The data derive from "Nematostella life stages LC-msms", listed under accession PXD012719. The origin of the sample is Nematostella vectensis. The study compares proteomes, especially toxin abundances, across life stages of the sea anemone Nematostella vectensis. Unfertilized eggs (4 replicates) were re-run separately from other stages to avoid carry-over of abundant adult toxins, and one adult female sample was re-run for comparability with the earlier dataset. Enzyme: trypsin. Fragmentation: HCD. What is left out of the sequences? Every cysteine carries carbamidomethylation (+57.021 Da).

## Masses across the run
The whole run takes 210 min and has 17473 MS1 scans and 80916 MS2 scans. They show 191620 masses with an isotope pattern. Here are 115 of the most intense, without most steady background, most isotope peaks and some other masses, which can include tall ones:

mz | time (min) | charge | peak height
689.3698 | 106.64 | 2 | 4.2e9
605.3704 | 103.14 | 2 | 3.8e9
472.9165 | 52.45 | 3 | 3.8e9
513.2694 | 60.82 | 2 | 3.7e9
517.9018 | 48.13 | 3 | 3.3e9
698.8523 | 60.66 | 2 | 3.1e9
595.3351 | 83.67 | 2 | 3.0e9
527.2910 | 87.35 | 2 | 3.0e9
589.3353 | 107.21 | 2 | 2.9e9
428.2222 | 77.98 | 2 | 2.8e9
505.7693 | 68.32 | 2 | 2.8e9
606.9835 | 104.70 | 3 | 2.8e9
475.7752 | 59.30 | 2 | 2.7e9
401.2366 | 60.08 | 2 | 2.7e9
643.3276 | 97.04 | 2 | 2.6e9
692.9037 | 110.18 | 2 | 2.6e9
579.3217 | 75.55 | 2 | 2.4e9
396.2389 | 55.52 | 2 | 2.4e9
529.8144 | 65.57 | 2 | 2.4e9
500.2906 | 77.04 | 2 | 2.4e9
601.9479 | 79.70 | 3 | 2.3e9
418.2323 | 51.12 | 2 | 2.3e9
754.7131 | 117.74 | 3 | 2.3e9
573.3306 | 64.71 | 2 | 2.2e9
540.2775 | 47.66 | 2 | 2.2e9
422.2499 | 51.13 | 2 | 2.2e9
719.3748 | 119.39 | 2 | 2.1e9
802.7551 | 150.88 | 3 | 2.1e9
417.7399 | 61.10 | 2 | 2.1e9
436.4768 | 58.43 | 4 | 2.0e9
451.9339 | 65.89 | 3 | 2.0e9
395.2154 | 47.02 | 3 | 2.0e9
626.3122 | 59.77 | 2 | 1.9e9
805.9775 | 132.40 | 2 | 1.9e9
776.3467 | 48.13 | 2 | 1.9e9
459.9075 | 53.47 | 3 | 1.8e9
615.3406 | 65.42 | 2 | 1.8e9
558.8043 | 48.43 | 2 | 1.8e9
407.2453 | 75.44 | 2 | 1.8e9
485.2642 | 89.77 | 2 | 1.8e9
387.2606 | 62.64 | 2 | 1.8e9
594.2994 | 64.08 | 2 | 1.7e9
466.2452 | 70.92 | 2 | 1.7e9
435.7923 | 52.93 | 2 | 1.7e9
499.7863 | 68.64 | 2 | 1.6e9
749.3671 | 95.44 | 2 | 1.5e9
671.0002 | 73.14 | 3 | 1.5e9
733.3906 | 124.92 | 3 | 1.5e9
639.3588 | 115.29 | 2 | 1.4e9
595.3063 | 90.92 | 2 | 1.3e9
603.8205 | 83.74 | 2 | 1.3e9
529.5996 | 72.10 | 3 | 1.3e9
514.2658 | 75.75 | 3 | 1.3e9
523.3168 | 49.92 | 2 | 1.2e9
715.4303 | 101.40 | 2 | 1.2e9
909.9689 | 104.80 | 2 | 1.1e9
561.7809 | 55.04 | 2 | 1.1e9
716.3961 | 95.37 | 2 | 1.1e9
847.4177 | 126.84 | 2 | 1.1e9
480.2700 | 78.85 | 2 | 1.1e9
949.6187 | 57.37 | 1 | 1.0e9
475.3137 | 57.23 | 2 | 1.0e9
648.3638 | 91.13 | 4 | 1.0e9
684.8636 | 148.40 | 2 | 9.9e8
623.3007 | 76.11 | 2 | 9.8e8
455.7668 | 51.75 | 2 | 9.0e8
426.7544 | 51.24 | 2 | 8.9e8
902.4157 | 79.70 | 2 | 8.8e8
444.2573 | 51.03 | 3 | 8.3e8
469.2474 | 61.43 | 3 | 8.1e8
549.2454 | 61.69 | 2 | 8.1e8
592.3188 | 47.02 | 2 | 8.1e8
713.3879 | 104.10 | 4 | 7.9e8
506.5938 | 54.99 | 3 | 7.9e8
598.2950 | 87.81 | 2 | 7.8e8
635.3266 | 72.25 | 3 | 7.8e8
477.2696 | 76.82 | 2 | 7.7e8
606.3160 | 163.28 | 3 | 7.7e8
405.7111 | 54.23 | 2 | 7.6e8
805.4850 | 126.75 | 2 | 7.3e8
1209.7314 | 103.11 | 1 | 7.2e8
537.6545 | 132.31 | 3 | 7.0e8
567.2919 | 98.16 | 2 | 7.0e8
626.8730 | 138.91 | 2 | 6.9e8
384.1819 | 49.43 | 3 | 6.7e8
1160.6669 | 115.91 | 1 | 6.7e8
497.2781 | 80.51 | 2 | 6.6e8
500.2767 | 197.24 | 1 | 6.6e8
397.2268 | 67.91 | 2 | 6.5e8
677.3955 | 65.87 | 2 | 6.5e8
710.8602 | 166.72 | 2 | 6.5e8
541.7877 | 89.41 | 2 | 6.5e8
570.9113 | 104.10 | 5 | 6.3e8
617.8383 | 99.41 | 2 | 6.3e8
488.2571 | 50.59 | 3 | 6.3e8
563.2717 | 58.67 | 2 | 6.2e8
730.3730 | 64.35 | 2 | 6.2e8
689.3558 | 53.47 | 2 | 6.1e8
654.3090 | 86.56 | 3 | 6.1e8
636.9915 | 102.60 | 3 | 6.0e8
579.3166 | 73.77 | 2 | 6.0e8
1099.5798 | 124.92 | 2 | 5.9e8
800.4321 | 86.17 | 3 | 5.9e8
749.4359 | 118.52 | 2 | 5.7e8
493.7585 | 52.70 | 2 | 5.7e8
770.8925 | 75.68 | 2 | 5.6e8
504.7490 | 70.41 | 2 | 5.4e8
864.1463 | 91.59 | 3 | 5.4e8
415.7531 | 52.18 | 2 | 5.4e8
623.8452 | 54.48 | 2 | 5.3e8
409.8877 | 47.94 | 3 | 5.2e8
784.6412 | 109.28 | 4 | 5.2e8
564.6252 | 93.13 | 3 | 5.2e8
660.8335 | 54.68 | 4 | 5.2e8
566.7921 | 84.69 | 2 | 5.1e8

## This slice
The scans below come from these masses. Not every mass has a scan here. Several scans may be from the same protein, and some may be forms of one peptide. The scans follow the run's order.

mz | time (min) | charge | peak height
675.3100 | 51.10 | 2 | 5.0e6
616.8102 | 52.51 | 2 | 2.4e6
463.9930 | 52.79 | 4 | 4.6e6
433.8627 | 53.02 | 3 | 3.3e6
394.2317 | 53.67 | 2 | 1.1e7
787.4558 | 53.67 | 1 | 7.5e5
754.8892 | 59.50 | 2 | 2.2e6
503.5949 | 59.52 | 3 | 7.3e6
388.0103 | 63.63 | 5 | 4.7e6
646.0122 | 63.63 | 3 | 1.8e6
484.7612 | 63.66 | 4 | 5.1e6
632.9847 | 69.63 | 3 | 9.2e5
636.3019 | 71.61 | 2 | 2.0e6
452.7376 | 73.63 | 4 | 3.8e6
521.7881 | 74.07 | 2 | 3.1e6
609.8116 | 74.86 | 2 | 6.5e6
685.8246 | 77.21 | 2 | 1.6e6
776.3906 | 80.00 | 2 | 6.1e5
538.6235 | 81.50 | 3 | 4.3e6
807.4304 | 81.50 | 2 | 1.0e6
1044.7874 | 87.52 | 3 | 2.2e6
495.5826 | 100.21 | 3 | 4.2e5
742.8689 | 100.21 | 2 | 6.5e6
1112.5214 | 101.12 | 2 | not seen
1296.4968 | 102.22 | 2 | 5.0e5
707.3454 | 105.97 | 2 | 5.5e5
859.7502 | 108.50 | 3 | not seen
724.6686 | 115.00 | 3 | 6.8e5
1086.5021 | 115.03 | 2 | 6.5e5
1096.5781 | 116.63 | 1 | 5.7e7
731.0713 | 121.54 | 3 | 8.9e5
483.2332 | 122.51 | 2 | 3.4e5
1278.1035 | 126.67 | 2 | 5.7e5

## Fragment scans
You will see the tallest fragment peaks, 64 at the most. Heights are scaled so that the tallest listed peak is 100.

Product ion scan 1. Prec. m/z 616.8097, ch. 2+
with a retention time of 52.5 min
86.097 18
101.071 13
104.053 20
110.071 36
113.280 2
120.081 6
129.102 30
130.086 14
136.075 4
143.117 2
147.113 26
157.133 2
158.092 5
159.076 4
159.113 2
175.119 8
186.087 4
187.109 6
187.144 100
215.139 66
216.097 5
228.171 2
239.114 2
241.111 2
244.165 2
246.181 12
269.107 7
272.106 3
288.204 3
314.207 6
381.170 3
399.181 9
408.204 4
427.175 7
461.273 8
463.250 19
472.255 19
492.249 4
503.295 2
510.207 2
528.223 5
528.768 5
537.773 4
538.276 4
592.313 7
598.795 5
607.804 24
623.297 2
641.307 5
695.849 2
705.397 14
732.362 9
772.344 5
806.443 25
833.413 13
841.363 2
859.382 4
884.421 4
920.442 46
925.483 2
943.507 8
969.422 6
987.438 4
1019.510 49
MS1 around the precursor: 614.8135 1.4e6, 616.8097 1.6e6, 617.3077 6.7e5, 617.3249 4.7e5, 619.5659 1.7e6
Best candidate: GTMHTLMSQVK
Posterior probability: 0.99
Assigned peaks: 187.144 [TL-CO internal] | 215.139 [TL internal] | 110.071 [H immonium] | 129.102 [y1-H2O] | 147.113 [y1] | 806.443 [y7] | 607.804 [p-H2O++] | 104.053 [M immonium] | 472.255 [y8++] | 463.250 [y8-H2O++] | 86.097 [L/I immonium] | 130.086 [y1-NH3] | 705.397 [y6] | 101.071 [Q immonium] | 246.181 [y2] | 399.181 [a4] | 461.273 [y4] | 943.507 [y8] | 592.313 [y5] | 269.107 [MH internal] | 427.175 [b4] | 969.422 [b9-H2O] | 641.307 [b6] | 528.768 [y9-H2O++] | 528.223 [b5] | 772.344 [b7] | 216.097 [SQ internal] | 987.438 [b9] | 159.076 [b2] | 538.276 [y9++ iso1] | 537.773 [y9++] | 859.382 [b8] | 272.106 [b3-H2O] | 239.114 [HT internal] | 925.483 [y8-H2O] | 228.171 [y2-H2O] | 623.297 [b6-H2O] | 241.111 [MH-CO internal] | 841.363 [b8-H2O]

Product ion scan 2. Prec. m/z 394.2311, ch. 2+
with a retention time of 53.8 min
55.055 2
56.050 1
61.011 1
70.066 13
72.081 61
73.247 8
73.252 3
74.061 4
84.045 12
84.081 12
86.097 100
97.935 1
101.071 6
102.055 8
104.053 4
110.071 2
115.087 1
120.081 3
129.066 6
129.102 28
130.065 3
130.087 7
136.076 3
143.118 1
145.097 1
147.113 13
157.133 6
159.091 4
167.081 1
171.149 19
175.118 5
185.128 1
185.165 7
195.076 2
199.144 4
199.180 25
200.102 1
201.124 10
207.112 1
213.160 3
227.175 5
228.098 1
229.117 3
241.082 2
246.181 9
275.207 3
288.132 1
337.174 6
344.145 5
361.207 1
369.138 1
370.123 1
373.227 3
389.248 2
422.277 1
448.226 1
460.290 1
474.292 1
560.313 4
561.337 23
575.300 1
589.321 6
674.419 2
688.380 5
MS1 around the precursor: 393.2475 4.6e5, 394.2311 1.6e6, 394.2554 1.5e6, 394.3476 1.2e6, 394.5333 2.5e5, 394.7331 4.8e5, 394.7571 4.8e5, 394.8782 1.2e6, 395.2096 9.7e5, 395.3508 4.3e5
Best candidate: VVDIDVK
Posterior probability: 0.99
Assigned peaks: 86.097 [L/I immonium] | 72.081 [V immonium] | 129.102 [y1-H2O] | 171.149 [a2] | 147.113 [y1] | 84.081 [K-NH3 immonium] | 201.124 [DI-CO internal] | 246.181 [y2] | 130.087 [y1-NH3] | 589.321 [y5] | 344.145 [DID internal] | 688.380 [y6] | 199.144 [b2] | 229.117 [DI internal] | 361.207 [y3] | 474.292 [y4]

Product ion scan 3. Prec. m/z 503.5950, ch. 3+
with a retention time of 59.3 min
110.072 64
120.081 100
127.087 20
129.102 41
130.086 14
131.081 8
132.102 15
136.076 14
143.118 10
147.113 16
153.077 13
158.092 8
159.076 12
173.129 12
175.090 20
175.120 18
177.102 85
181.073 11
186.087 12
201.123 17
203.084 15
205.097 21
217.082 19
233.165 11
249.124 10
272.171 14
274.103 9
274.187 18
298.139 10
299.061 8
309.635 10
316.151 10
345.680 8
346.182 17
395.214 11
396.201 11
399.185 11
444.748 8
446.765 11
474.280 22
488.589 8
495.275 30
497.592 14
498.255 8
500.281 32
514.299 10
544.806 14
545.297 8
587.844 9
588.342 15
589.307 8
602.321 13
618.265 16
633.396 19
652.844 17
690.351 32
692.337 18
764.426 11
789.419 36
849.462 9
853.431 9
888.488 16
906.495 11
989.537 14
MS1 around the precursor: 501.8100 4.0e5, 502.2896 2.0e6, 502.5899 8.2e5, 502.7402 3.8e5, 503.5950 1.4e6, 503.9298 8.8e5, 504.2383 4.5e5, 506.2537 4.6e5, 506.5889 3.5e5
Best candidate: GFTDVTVVTDKGNR
Posterior probability: 0.99
Assigned peaks: 120.081 [F immonium] | 177.102 [a2] | 789.419 [y7] | 690.351 [y6] | 495.275 [y9++] | 474.280 [y4] | 205.097 [b2] | 217.082 [TD internal] | 175.120 [y1] | 201.123 [VT internal] | 652.844 [y12++] | 346.182 [y3] | 888.488 [y8] | 544.806 [y10++] | 989.537 [y9] | 497.592 [p-H2O+++] | 602.321 [y11++] | 173.129 [VT-CO internal] | 395.214 [y7++] | 298.139 [TDV-H2O internal] | 249.124 [FT internal] | 316.151 [TDV internal] | 158.092 [y1-NH3] | 444.748 [y8++] | 345.680 [y6++] | 589.307 [y5]

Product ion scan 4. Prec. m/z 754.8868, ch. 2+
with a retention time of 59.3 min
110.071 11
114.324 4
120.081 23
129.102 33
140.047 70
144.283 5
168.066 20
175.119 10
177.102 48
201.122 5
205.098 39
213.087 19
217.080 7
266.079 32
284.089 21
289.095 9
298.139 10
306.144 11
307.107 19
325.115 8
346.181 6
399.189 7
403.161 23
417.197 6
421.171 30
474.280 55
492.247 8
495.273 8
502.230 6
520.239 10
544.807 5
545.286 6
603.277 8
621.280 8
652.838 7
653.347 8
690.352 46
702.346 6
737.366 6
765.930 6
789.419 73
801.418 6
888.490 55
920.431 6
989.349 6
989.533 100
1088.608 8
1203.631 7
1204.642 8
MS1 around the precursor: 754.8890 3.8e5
The same neutral mass as scan 3, in a different charge state and at about the same time. Recurring here: scan 3's y4, y6, y7, y8, y9, y9++, y10++ and y12++.
Best candidate: GFTDVTVVTDKGNR
Posterior probability: 0.99
Assigned peaks: 989.533 [y9] | 789.419 [y7] | 888.490 [y8] | 474.280 [y4] | 177.102 [a2] | 690.352 [y6] | 205.098 [b2] | 421.171 [b4] | 120.081 [F immonium] | 403.161 [b4-H2O] | 306.144 [b3] | 520.239 [b5] | 175.119 [y1] | 495.273 [y9++] | 1088.608 [y10] | 1204.642 [y11 iso1] | 603.277 [b6-H2O] | 492.247 [a5] | 621.280 [b6] | 652.838 [y12++] | 217.080 [TD internal] | 1203.631 [y11] | 346.181 [y3] | 417.197 [TDVT internal] | 502.230 [b5-H2O] | 801.418 [b8-H2O] | 702.346 [b7-H2O] | 544.807 [y10++] | 201.122 [VT internal]

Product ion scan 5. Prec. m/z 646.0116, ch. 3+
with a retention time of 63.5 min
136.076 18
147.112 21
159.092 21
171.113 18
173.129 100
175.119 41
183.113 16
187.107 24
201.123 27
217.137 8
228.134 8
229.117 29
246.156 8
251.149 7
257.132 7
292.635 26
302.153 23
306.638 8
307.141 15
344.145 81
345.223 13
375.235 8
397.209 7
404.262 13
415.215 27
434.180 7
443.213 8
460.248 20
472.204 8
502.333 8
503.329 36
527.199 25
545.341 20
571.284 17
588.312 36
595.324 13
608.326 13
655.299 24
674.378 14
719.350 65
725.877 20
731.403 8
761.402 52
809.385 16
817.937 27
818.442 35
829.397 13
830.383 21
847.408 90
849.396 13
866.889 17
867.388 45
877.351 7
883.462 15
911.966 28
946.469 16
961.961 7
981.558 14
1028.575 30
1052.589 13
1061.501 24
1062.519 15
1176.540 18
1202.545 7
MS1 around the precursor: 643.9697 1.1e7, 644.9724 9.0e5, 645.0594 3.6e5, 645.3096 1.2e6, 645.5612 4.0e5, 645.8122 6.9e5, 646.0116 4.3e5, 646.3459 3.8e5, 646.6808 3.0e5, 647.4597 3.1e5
Best candidate: LGMLANFHAAHVGDNLKK
Posterior probability: 0.99
Assigned peaks: 761.402 [y14++] | 818.442 [y15++ iso1] | 911.966 [y17++] | 817.937 [y15++] | 302.153 [b3] | 147.112 [y1] | 725.877 [y13++] | 171.113 [b2] | 883.462 [y16++] | 674.378 [y6] | 981.558 [y9] | 595.324 [y11++] | 1052.589 [y10] | 502.333 [y4]

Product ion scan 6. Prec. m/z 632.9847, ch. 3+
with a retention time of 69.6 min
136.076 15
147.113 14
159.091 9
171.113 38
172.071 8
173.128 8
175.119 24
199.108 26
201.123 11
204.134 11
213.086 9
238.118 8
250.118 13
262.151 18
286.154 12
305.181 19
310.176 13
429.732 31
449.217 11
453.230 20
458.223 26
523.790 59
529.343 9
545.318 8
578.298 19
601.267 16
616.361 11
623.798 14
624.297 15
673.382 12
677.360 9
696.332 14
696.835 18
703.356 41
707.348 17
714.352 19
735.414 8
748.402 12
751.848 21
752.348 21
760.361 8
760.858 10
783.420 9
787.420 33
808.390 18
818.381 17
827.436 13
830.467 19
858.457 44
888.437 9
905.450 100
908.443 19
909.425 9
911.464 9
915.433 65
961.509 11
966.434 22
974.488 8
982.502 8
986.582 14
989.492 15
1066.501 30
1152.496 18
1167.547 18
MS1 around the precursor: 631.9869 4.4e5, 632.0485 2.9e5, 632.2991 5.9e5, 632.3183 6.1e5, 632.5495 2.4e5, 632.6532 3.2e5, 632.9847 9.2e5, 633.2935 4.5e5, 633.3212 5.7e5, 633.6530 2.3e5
Best candidate: GVIHFTQQAPDGPCTLR
Posterior probability: 0.90
Assigned peaks: 915.433 [y8] | 703.356 [y6] | 458.223 [y8++] | 175.119 [y1] | 818.381 [y7] | 449.217 [y8-H2O++] | 911.464 [b8] | 783.420 [b7] | 982.502 [b9]

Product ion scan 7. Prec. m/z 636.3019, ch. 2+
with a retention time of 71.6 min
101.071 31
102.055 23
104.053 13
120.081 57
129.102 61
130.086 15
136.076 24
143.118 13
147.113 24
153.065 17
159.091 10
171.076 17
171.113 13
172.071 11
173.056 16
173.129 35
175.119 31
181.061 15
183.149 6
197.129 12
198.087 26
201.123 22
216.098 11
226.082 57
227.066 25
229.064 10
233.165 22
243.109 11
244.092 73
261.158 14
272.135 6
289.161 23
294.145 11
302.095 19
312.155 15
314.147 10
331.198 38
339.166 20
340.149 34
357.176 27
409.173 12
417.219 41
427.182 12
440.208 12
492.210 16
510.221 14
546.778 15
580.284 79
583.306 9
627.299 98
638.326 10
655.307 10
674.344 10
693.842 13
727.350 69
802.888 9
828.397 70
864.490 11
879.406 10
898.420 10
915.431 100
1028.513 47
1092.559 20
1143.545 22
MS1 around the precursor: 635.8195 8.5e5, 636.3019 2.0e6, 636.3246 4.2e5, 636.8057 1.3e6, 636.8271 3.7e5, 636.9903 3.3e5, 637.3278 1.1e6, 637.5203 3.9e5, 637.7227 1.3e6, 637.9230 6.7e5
Best candidate: QDLSTFYQNR
Posterior probability: 0.99
Assigned peaks: 915.431 [y7] | 627.299 [p-H2O++] | 580.284 [y4] | 244.092 [b2] | 828.397 [y6] | 727.350 [y5] | 120.081 [F immonium] | 226.082 [b2-H2O] | 1028.513 [y8] | 417.219 [y3] | 173.129 [LS-CO internal] | 340.149 [b3-NH3] | 101.071 [a1] | 175.119 [y1] | 357.176 [b3] | 227.066 [b2-NH3] | 136.076 [Y immonium] | 289.161 [y2] | 1143.545 [y9] | 201.123 [LS internal] | 339.166 [b3-H2O] | 427.182 [b4-NH3] | 243.109 [QN internal] | 216.098 [a2] | 272.135 [y2-NH3]

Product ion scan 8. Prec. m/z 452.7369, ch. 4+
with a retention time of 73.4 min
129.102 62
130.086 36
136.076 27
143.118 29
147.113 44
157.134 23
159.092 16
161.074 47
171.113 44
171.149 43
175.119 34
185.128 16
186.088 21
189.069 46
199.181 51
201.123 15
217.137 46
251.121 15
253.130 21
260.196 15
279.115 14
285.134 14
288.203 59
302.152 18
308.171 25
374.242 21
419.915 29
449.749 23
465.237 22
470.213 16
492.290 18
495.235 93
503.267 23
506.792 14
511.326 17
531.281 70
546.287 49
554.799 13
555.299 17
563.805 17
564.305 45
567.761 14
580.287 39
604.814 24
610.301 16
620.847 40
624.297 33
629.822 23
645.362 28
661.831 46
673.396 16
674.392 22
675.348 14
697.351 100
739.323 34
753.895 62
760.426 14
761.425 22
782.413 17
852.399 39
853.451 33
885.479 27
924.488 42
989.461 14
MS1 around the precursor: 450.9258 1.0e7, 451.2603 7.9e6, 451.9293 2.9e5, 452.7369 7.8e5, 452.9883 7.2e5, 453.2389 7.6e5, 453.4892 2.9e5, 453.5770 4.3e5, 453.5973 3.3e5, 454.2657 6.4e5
Compared with scan 5, this peptide measures about 128.09 Da lighter. Recurring here: scan 5's b2, b3 and y1. Moved by the same mass, divided by the ion's charge: that scan's y4 to 374.242 (y3 here), y6 to 546.287 (y5 here), y9 to 853.451 (y8 here), y10 to 924.488 (y9 here), y11++ to 531.281 (y10++ here).
Best candidate: LGMLANFHAAHVGDNLK
Posterior probability: 0.99
Assigned peaks: 697.351 [y13++] | 531.281 [y10++] | 753.895 [y14++] | 129.102 [y1-H2O] | 546.287 [y5] | 661.831 [y12++] | 171.113 [b2] | 147.113 [y1] | 924.488 [y9] | 130.086 [y1-NH3] | 853.451 [y8] | 143.118 [a2] | 645.362 [y6] | 308.171 [AHV internal] | 604.814 [y11++] | 465.237 [y13+++] | 374.242 [y3] | 302.152 [b3] | 782.413 [y7] | 470.213 [ANFH internal] | 260.196 [y2]

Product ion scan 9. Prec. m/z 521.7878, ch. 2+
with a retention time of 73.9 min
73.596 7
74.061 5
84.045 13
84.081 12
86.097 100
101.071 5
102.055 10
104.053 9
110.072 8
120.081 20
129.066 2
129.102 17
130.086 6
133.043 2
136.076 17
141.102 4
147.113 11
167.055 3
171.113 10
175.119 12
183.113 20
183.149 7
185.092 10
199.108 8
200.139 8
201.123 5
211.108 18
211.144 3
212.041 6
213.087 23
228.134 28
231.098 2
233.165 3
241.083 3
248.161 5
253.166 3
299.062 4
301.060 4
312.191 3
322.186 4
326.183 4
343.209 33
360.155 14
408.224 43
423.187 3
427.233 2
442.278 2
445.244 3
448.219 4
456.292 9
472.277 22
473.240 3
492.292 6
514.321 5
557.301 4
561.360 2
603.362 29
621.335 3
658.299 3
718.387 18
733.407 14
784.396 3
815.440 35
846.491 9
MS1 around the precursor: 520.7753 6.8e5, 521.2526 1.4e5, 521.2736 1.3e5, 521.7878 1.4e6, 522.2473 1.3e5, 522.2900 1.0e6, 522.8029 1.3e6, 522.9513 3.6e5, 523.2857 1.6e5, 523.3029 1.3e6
Best candidate: LNPDFIPAR
Posterior probability: 0.99
Assigned peaks: 86.097 [L/I immonium] | 408.224 [y7++] | 815.440 [y7] | 343.209 [y3] | 603.362 [y5] | 228.134 [b2] | 213.087 [PD internal] | 120.081 [F immonium] | 211.108 [b2-NH3] | 718.387 [y6] | 360.155 [PDF internal] | 175.119 [y1] | 185.092 [PD-CO internal] | 456.292 [y4] | 200.139 [a2] | 183.149 [IP-CO internal] | 326.183 [y3-NH3] | 211.144 [IP internal] | 473.240 [PDFI internal] | 423.187 [b4-NH3]

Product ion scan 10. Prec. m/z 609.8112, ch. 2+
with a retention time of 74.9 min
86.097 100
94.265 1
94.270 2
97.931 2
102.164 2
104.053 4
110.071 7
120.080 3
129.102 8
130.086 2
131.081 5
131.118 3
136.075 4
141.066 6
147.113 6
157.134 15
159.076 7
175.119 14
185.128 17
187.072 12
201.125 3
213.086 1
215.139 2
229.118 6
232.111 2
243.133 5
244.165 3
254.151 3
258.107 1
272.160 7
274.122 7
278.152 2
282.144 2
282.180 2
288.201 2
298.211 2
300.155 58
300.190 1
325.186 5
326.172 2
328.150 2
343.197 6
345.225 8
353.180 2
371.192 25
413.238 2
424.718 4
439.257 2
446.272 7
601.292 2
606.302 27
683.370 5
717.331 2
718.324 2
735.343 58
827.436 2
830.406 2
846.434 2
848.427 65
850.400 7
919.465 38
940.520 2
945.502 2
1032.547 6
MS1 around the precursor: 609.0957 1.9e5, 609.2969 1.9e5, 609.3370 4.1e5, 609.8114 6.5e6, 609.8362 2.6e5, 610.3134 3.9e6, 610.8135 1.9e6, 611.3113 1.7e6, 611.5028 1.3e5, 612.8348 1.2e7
Best candidate: ADLALECTGLR
Posterior probability: 0.99
Assigned peaks: 86.097 [L/I immonium] | 848.427 [y7] | 300.155 [b3] | 735.343 [y6] | 919.465 [y8] | 606.302 [y5] | 371.192 [b4] | 185.128 [LA internal] | 157.134 [LA-CO internal] | 175.119 [y1] | 187.072 [b2] | 345.225 [y3] | 272.160 [a3] | 159.076 [a2] | 446.272 [y4] | 343.197 [a4] | 229.118 [DL internal] | 1032.547 [y9] | 243.133 [LE internal] | 424.718 [y7++] | 201.125 [DL-CO internal] | 601.292 [p-NH3++] | 288.201 [y2] | 215.139 [LE-CO internal] | 717.331 [y6-H2O] | 413.238 [DLAL internal] | 353.180 [b4-H2O] | 298.211 [LAL internal] | 282.144 [b3-H2O] | 718.324 [y6-NH3]

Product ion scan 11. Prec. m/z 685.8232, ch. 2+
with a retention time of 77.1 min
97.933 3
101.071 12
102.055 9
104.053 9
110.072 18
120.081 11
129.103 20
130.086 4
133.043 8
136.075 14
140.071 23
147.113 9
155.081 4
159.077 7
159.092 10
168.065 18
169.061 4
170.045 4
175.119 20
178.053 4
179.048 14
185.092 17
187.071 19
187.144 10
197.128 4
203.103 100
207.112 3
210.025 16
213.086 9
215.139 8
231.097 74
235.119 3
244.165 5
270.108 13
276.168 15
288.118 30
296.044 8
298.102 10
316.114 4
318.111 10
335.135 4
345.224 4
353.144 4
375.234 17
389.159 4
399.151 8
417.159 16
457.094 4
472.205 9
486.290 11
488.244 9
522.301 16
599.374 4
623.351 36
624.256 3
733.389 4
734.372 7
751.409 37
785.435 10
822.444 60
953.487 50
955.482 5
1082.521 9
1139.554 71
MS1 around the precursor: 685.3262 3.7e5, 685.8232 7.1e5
Best candidate: TEGEMAQTFSLR at M+1
Posterior probability: 0.99
Assigned peaks: 203.103 [a2] | 231.097 [b2] | 1139.554 [y10] | 822.444 [y7] | 953.487 [y8] | 751.409 [y6] | 623.351 [y5] | 288.118 [b3] | 175.119 [y1] | 187.071 [EG internal] | 375.234 [y3] | 522.301 [y4] | 417.159 [b4] | 270.108 [b3-H2O] | 101.071 [Q immonium] | 120.081 [F immonium] | 298.102 [EGE-H2O internal] | 318.111 [GEM internal] | 102.055 [E immonium] | 213.086 [b2-H2O] | 1082.521 [y9] | 104.053 [M immonium] | 399.151 [b4-H2O] | 734.372 [y6-NH3] | 159.077 [EG-CO internal] | 733.389 [y6-H2O] | 169.061 [EG-H2O internal] | 316.114 [EGE internal]

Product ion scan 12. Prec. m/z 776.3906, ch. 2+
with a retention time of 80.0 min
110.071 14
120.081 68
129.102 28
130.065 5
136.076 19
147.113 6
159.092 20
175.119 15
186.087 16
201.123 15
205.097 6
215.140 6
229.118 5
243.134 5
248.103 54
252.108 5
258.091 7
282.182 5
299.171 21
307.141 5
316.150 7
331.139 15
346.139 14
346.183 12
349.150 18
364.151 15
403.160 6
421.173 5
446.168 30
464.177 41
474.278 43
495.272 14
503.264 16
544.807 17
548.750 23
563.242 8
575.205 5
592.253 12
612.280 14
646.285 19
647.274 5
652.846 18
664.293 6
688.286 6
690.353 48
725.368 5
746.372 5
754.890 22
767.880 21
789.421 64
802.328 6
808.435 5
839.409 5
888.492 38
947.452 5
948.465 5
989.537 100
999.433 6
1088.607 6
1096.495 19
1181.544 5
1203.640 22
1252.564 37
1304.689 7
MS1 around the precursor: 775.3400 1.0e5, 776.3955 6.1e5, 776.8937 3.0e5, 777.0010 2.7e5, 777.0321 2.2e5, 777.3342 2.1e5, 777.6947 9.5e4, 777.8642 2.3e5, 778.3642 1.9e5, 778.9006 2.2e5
Compared with scan 3, the neutral mass is about 43.00 Da heavier. The peaks in common include that scan's y4, y6, y7, y8, y9, y9++, y10++ and y12++. Moved by the same mass: that scan's b2 to 248.103.
Best candidate: [Carbamyl]-GFTDVTVVTDKGNR
Posterior probability: 0.85
Assigned peaks: 989.537 [y9] | 120.081 [F immonium] | 789.421 [y7] | 248.103 [b2] | 690.353 [y6] | 474.278 [y4] | 464.177 [b4] | 888.492 [y8] | 446.168 [b4-H2O] | 1203.640 [y11] | 767.880 [p-NH3++] | 646.285 [b6-H2O] | 652.846 [y12++] | 349.150 [b3] | 544.807 [y10++] | 331.139 [b3-H2O] | 364.151 [FTD internal] | 175.119 [y1] | 201.123 [VT internal] | 346.139 [FTD-H2O internal] | 495.272 [y9++] | 346.183 [y3] | 563.242 [b5] | 316.150 [TDV internal] | 1304.689 [y12] | 1088.607 [y10] | 664.293 [b6]

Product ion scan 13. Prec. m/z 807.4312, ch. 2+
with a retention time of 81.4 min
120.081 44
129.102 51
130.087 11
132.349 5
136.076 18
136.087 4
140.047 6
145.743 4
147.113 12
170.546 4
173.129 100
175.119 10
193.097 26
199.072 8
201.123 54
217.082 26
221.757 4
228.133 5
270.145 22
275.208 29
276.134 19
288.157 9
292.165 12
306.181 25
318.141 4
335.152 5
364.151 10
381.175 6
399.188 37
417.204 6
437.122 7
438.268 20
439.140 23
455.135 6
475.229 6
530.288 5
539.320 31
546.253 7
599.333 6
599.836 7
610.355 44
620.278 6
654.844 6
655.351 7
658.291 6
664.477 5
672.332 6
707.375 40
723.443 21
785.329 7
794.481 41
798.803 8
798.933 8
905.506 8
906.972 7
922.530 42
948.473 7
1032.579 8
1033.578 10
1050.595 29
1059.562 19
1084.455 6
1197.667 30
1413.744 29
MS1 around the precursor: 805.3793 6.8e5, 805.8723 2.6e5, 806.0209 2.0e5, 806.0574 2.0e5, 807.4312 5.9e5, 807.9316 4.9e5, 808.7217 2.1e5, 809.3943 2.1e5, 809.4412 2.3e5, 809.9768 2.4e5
Best candidate: SLSEFQQALATYKK
Posterior probability: 0.99
Assigned peaks: 173.129 [a2] | 201.123 [b2] | 129.102 [y1-H2O] | 120.081 [F immonium] | 610.355 [y5] | 922.530 [y8] | 794.481 [y7] | 707.375 [y12++] | 399.188 [b4-H2O] | 539.320 [y4] | 1197.667 [y10] | 1050.595 [y9] | 1413.744 [y12] | 275.208 [y2] | 217.082 [SE internal] | 270.145 [b3-H2O] | 723.443 [y6] | 438.268 [y3] | 276.134 [FQ internal] | 136.076 [Y immonium] | 147.113 [y1] | 292.165 [YK internal] | 130.087 [y1-NH3] | 1033.578 [y9-NH3] | 364.151 [SEF internal] | 288.157 [b3] | 1032.579 [y9-H2O] | 199.072 [SE-H2O internal] | 905.506 [y8-NH3] | 599.836 [y10++ iso1] | 546.253 [b5-H2O] | 655.351 [y11-NH3++] | 654.844 [y11-H2O++] | 599.333 [y10++] | 475.229 [FQQA internal] | 417.204 [b4]

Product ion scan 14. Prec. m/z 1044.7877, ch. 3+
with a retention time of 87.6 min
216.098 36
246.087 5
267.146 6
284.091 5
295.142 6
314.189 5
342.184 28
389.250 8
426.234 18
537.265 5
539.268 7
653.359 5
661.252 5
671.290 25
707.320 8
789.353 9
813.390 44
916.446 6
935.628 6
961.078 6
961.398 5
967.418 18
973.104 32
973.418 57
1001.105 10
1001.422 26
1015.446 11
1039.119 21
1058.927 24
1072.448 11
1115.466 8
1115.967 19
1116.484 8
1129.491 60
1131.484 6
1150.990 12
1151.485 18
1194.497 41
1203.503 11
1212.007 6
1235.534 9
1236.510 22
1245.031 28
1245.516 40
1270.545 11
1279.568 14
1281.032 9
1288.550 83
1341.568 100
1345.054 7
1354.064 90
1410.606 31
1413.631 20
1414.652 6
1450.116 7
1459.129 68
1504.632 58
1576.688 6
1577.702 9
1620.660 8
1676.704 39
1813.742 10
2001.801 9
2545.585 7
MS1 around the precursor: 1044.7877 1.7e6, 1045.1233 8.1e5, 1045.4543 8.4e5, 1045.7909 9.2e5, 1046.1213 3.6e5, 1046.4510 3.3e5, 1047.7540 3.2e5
Best candidate: NTPLMSTSALDTSHGDYPDNSDCTYTIR
Posterior probability: 0.99
Assigned peaks: 1341.568 [y11] | 1354.064 [y24++] | 1288.550 [y23++] | 1459.129 [y26++] | 1129.491 [y9] | 1504.632 [y12] | 813.390 [y6] | 1194.497 [y21++] | 216.098 [b2] | 1410.606 [y25++] | 342.184 [PLM internal] | 1245.031 [y22++] | 1001.422 [y17++] | 671.290 [y11++] | 1058.927 [y18++] | 1236.510 [y22-NH3++] | 1039.119 [p-NH3+++] | 1115.967 [y19++ iso1] | 426.234 [b4] | 1151.485 [b22-H2O++] | 1150.990 [y20++] | 1015.446 [y8] | 1813.742 [y15] | 2001.801 [y17] | 1115.466 [y19++] | 389.250 [y3] | 1345.054 [y24-H2O++] | 539.268 [b5-H2O] | 1450.116 [y26-H2O++] | 295.142 [b3-H2O] | 653.359 [y5]

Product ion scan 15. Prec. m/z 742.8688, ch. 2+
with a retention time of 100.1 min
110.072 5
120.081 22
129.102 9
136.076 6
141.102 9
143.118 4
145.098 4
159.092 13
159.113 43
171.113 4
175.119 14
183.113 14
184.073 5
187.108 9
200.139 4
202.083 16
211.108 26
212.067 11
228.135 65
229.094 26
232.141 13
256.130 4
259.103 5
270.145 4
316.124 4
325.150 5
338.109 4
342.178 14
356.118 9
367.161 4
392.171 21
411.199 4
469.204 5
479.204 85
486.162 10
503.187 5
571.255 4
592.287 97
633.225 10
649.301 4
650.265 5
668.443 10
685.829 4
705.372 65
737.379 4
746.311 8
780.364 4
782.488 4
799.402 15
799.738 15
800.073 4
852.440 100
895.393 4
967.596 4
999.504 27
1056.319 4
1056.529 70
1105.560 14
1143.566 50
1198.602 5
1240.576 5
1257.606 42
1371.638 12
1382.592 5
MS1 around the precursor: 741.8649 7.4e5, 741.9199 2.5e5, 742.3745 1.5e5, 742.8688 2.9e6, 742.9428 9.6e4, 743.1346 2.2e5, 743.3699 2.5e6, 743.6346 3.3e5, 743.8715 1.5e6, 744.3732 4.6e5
Best candidate: INNSGFFILSCGR
Posterior probability: 0.99
Assigned peaks: 852.440 [y7] | 592.287 [y5] | 479.204 [y4] | 1056.529 [y9] | 705.372 [y6] | 228.135 [b2] | 1143.566 [y10] | 1257.606 [y11] | 999.504 [y8] | 229.094 [NN internal] | 211.108 [b2-NH3] | 120.081 [F immonium] | 392.171 [y3] | 202.083 [NS internal] | 342.178 [b3] | 175.119 [y1] | 232.141 [y2] | 1371.638 [y12] | 1240.576 [y11-NH3] | 325.150 [b3-NH3] | 469.204 [b5-NH3] | 259.103 [NSG internal] | 184.073 [NS-H2O internal] | 200.139 [a2] | 316.124 [NNS internal] | 780.364 [b7] | 411.199 [b4-H2O]

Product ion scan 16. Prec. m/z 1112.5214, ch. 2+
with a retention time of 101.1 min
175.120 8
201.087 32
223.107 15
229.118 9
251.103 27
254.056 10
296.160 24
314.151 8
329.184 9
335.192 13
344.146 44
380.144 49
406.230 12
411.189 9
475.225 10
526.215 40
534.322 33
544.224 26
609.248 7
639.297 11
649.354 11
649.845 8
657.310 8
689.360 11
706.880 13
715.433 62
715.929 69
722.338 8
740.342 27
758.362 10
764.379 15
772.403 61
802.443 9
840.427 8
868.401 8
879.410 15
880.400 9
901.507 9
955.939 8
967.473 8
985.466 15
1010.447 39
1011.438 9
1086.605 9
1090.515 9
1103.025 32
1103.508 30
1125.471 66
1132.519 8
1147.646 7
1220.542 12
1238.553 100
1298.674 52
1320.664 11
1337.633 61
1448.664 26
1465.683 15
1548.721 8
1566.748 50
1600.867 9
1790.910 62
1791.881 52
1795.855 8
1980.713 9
Best candidate: EAIDDLTQVIDMDDDKASTK at M+1
Posterior probability: 0.99
Assigned peaks: 1238.553 [y11] | 1125.471 [y10] | 1337.633 [y12] | 1566.748 [y14] | 344.146 [IDD internal] | 526.215 [b5-H2O] | 1010.447 [y9] | 534.322 [y5] | 201.087 [b2] | 1103.025 [p-H2O++] | 1103.508 [p-NH3++] | 740.342 [b7-H2O] | 1448.664 [y13-NH3] | 544.224 [b5] | 296.160 [b3-H2O] | 764.379 [y7] | 1465.683 [y13] | 879.410 [y8] | 985.466 [b9] | 335.192 [y3] | 406.230 [y4] | 1220.542 [y11-H2O] | 639.297 [b6-H2O] | 649.354 [y6] | 758.362 [b7] | 229.118 [ID internal] | 329.184 [TQV internal] | 411.189 [b4-H2O] | 967.473 [b9-H2O] | 868.401 [b8-H2O] | 840.427 [y15++] | 657.310 [b6] | 1548.721 [y14-H2O]

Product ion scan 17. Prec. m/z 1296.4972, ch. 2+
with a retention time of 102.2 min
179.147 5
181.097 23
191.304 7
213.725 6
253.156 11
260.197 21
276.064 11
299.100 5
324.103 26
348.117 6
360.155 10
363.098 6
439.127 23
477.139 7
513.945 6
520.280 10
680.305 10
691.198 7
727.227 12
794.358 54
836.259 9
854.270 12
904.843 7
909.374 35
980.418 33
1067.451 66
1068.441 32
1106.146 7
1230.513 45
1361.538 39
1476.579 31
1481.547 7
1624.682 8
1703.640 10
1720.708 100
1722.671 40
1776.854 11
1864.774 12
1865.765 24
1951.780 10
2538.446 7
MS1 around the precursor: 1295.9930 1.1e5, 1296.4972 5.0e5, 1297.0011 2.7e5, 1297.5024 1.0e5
Best candidate: YCDSNSGSPFDMYSADNCMEIK at M+1
Posterior probability: 0.98
Assigned peaks: 1720.708 [y14] | 1067.451 [y9] | 794.358 [y6] | 1230.513 [y10] | 1361.538 [y11] | 909.374 [y7] | 980.418 [y8] | 1068.441 [y19-NH3++] | 1476.579 [y12] | 324.103 [b2] | 1865.765 [y16 iso1] | 439.127 [b3] | 260.197 [y2] | 727.227 [b6] | 854.270 [b8-NH3] | 1864.774 [y16] | 276.064 [CD internal] | 680.305 [y5] | 1951.780 [y17] | 360.155 [PFD internal] | 520.280 [y4] | 477.139 [CDSN internal] | 363.098 [CDS internal]

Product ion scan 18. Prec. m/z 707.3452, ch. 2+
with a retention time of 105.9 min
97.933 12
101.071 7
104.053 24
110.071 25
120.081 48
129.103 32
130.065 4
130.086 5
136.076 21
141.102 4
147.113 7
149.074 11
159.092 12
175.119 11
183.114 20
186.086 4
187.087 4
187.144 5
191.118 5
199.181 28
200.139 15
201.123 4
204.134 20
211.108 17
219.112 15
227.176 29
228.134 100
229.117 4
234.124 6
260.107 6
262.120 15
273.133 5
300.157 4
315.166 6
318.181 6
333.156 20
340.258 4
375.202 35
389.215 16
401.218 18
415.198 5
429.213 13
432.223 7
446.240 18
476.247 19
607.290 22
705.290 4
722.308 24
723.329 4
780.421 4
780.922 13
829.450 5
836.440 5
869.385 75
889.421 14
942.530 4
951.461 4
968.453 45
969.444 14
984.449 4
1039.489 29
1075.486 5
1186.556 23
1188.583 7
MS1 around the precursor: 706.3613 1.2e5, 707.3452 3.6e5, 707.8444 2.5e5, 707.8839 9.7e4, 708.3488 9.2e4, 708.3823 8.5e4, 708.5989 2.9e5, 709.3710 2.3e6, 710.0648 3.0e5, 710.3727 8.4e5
Best candidate: LNFAVFDMSGQGK
Posterior probability: 0.99
Assigned peaks: 228.134 [b2] | 869.385 [y8] | 120.081 [F immonium] | 968.453 [y9] | 375.202 [b3] | 129.103 [y1-H2O] | 1039.489 [y10] | 722.308 [y7] | 104.053 [M immonium] | 1186.556 [y11] | 607.290 [y6] | 204.134 [y2] | 333.156 [NFA internal] | 476.247 [y5] | 446.240 [b4] | 211.108 [b2-NH3] | 389.215 [y4] | 200.139 [a2] | 262.120 [NF internal] | 219.112 [FA internal] | 429.213 [b4-NH3] | 432.223 [NFAV internal] | 101.071 [Q immonium] | 147.113 [y1] | 234.124 [NF-CO internal] | 318.181 [FAV internal] | 315.166 [y3-NH3] | 191.118 [FA-CO internal] | 130.086 [y1-NH3] | 705.290 [y7-NH3] | 186.086 [GQ internal]

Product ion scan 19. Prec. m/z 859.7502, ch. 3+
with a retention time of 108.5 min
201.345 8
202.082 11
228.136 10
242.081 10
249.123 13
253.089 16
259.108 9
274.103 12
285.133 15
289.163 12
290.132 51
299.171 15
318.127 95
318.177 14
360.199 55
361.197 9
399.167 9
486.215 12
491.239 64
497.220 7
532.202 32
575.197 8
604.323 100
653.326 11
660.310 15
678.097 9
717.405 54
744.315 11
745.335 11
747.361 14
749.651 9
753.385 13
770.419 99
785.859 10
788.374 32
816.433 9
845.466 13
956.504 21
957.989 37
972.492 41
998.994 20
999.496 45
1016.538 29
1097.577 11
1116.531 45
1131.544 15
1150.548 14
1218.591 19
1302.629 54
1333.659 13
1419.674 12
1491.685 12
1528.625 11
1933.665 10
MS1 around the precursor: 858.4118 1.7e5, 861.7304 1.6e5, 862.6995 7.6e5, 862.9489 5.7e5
Best candidate: FHDFLQALNASNSDGNQILMANR at M+1
Posterior probability: 0.95
Assigned peaks: 604.323 [y5] | 491.239 [y4] | 360.199 [y3] | 717.405 [y6] | 999.496 [y9-NH3] | 972.492 [b8] | 788.374 [b6] | 1016.538 [y9] | 1218.591 [y11] | 299.171 [ALN internal] | 285.133 [b2] | 1131.544 [y10] | 660.310 [b5] | 845.466 [y7] | 1419.674 [y13] | 289.163 [y2]

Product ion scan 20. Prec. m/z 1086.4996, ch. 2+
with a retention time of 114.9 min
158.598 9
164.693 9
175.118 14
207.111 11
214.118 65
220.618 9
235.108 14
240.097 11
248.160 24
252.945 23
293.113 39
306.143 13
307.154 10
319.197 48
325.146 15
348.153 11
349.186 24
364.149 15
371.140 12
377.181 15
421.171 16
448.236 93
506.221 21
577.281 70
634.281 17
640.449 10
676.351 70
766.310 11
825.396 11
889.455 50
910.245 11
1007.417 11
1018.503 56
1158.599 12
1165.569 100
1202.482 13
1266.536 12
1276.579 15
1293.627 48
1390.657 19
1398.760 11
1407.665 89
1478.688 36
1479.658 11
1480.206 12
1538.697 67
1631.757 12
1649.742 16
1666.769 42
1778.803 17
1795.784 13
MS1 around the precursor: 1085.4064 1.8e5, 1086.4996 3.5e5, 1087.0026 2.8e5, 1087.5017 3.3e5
Best candidate: AAAYEQMNQFENVVEEATK
Posterior probability: 0.99
Assigned peaks: 1165.569 [y10] | 448.236 [y4] | 1407.665 [y12] | 577.281 [y5] | 676.351 [y6] | 1538.697 [y13] | 214.118 [b3] | 1018.503 [y9] | 889.455 [y8] | 1293.627 [y11] | 319.197 [y3] | 1666.769 [y14] | 293.113 [YE internal] | 248.160 [y2] | 349.186 [a4] | 506.221 [b5] | 1390.657 [y12-NH3] | 1778.803 [y15-NH3] | 634.281 [b6] | 1649.742 [y14-NH3] | 421.171 [YEQ internal] | 364.149 [AYE internal] | 377.181 [b4] | 235.108 [AY internal] | 1795.784 [y15] | 306.143 [AAY internal] | 1007.417 [b9] | 207.111 [AY-CO internal]

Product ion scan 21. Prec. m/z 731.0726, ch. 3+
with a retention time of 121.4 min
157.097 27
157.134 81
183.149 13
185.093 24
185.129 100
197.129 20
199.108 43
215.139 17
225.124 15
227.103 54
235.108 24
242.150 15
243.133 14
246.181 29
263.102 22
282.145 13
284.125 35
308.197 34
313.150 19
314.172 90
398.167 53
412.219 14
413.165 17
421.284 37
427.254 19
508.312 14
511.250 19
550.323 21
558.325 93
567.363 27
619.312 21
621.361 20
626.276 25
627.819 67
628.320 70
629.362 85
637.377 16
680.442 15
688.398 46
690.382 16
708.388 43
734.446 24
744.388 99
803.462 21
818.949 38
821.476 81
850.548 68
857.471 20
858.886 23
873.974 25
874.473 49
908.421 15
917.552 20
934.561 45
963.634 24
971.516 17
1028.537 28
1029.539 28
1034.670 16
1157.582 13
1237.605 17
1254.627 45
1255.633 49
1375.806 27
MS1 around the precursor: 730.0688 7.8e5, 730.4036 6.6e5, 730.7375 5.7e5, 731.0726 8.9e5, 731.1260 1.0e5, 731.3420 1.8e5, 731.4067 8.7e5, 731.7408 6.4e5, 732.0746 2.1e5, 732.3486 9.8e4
Best candidate: ALEIQSSSPDEAIGLLHAIVK
Posterior probability: 0.99
Assigned peaks: 185.129 [b2] | 314.172 [b3] | 157.134 [a2] | 850.548 [y8] | 874.473 [y17-NH3++] | 688.398 [y13++] | 818.949 [y16++] | 246.181 [y2] | 1375.806 [y13] | 567.363 [y5] | 873.974 [y17-H2O++] | 963.634 [y9] | 427.254 [b4] | 413.165 [PDEA internal] | 1034.670 [y10] | 680.442 [y6] | 242.150 [AIG internal]

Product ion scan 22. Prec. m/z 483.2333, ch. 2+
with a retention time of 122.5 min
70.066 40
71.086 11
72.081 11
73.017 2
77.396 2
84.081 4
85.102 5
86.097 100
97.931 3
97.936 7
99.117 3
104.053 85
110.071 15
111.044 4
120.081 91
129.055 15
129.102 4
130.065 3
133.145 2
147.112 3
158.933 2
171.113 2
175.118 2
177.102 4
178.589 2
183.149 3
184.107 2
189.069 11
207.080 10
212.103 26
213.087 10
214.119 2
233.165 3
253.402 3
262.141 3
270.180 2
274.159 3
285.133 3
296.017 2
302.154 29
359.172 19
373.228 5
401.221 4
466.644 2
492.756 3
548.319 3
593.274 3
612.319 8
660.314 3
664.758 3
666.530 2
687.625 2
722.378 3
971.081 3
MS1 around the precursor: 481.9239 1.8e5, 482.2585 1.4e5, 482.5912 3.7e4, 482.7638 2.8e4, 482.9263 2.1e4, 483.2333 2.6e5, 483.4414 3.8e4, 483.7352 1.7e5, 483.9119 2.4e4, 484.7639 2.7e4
Best candidate: MGIVPNFMG
Posterior probability: 0.90
Assigned peaks: 86.097 [L/I immonium] | 120.081 [F immonium] | 104.053 [M immonium] | 70.066 [P immonium] | 302.154 [b3] | 212.103 [PN internal] | 359.172 [PNF internal] | 72.081 [V immonium] | 189.069 [b2] | 207.080 [y2] | 612.319 [b6] | 373.228 [a4] | 401.221 [b4] | 274.159 [a3] | 171.113 [GI internal] | 184.107 [PN-CO internal] | 270.180 [GIV internal]

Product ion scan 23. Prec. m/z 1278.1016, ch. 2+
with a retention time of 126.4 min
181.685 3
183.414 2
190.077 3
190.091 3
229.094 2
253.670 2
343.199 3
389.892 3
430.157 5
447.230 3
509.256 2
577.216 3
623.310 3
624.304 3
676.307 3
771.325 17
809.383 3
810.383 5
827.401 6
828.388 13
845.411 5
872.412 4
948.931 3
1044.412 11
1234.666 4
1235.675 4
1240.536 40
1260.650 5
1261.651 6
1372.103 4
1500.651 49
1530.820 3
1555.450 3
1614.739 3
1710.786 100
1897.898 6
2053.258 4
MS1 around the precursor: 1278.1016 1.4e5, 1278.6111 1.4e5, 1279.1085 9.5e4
Best candidate: GTIATTNWPLPYPVTGDSCYWR
Posterior probability: 0.90
Assigned peaks: 1710.786 [y14] | 1500.651 [y12] | 1240.536 [y10] | 771.325 [y5] | 828.388 [b8-NH3] | 1044.412 [y8] | 827.401 [b8-H2O] | 845.411 [b8] | 343.199 [b4] | 948.931 [y15++]

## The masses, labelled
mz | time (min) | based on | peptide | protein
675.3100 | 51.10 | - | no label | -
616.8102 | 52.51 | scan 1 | GTMHTLMSQVK | Mitochondrial import receptor subunit TOM70 (A7RTM1)
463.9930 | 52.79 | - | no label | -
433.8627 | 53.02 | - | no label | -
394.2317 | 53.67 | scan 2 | VVDIDVK | Ferroptosis suppressor protein 1 (A7S0N6)
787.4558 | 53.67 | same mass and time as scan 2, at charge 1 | VVDIDVK | Ferroptosis suppressor protein 1 (A7S0N6)
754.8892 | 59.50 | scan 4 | GFTDVTVVTDKGNR | Ferroptosis suppressor protein 1 (A7S0N6)
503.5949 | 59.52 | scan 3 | GFTDVTVVTDKGNR | Ferroptosis suppressor protein 1 (A7S0N6)
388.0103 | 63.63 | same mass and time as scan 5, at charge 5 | LGMLANFHAAHVGDNLKK | Ferroptosis suppressor protein 1 (A7S0N6)
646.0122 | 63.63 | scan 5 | LGMLANFHAAHVGDNLKK | Ferroptosis suppressor protein 1 (A7S0N6)
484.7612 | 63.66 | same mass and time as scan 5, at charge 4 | LGMLANFHAAHVGDNLKK | Ferroptosis suppressor protein 1 (A7S0N6)
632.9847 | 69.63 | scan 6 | GVIHFTQQAPDGPCTLR | Superoxide dismutase [Cu-Zn] (A7S2P3)
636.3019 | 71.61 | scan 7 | QDLSTFYQNR | Mitochondrial import receptor subunit TOM70 (A7RTM1)
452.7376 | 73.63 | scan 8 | LGMLANFHAAHVGDNLK | Ferroptosis suppressor protein 1 (A7S0N6)
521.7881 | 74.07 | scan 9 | LNPDFIPAR | Mitochondrial import receptor subunit TOM70 (A7RTM1)
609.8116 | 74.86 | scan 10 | ADLALECTGLR | Ferroptosis suppressor protein 1 (A7S0N6)
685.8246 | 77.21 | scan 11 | TEGEMAQTFSLR at M+1 | Mitochondrial import receptor subunit TOM70 (A7RTM1)
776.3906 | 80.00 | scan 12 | [Carbamyl]-GFTDVTVVTDKGNR | Ferroptosis suppressor protein 1 (A7S0N6)
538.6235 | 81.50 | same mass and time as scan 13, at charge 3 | SLSEFQQALATYKK | PCI domain-containing protein (A7SXG5)
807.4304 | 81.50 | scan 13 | SLSEFQQALATYKK | PCI domain-containing protein (A7SXG5)
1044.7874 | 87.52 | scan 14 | NTPLMSTSALDTSHGDYPDNSDCTYTIR | CUB domain-containing protein (A7S3L6)
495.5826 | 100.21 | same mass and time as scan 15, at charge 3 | INNSGFFILSCGR | Ferroptosis suppressor protein 1 (A7S0N6)
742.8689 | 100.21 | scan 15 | INNSGFFILSCGR | Ferroptosis suppressor protein 1 (A7S0N6)
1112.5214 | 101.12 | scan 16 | EAIDDLTQVIDMDDDKASTK at M+1 | Mitochondrial import receptor subunit TOM70 (A7RTM1)
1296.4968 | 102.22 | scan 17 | YCDSNSGSPFDMYSADNCMEIK at M+1 | CUB domain-containing protein (A7S3L6)
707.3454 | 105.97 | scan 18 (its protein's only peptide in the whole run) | LNFAVFDMSGQGK | ADP-ribosylation factor-like protein 6 (A7SR08) (rests on one peptide)
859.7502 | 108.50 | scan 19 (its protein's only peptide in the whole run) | FHDFLQALNASNSDGNQILMANR at M+1 | Serpin domain-containing protein (A7S7S1) (rests on one peptide)
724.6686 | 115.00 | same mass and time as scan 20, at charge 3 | AAAYEQMNQFENVVEEATK | Mitochondrial import receptor subunit TOM70 (A7RTM1)
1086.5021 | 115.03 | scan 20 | AAAYEQMNQFENVVEEATK | Mitochondrial import receptor subunit TOM70 (A7RTM1)
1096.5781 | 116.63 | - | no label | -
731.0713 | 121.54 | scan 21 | ALEIQSSSPDEAIGLLHAIVK | PCI domain-containing protein (A7SXG5)
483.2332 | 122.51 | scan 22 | MGIVPNFMG | Mitochondrial import receptor subunit TOM70 (A7RTM1)
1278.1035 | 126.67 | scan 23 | GTIATTNWPLPYPVTGDSCYWR | CUB domain-containing protein (A7S3L6)

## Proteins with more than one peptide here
- Scans 1, 7, 9, 11, 16, 20 and 22: 7 peptides of Mitochondrial import receptor subunit TOM70 (NEMVEDRAFT_v1g234457, A7RTM1). These scans cover residues 115-143, 290-320, 386-394, 533-544 and 557-565 of its 565 residues.
- Scans 2, 3, 4, 5, 8, 10, 12 and 15: 6 peptides of Ferroptosis suppressor protein 1 (NEMVEDRAFT_v1g164994, A7S0N6). These scans cover residues 33-39, 170-183, 186-196, 244-261 and 273-285 of its 326 residues.
- Scans 13 and 21: 2 peptides of PCI domain-containing protein (NEMVEDRAFT_v1g219029, A7SXG5). These scans cover residues 8-28 and 293-306 of its 405 residues.
- Scans 14, 17 and 23: 3 peptides of CUB domain-containing protein (NEMVEDRAFT_v1g232647, A7S3L6). These scans cover residues 44-71, 114-135 and 183-204 of its 233 residues.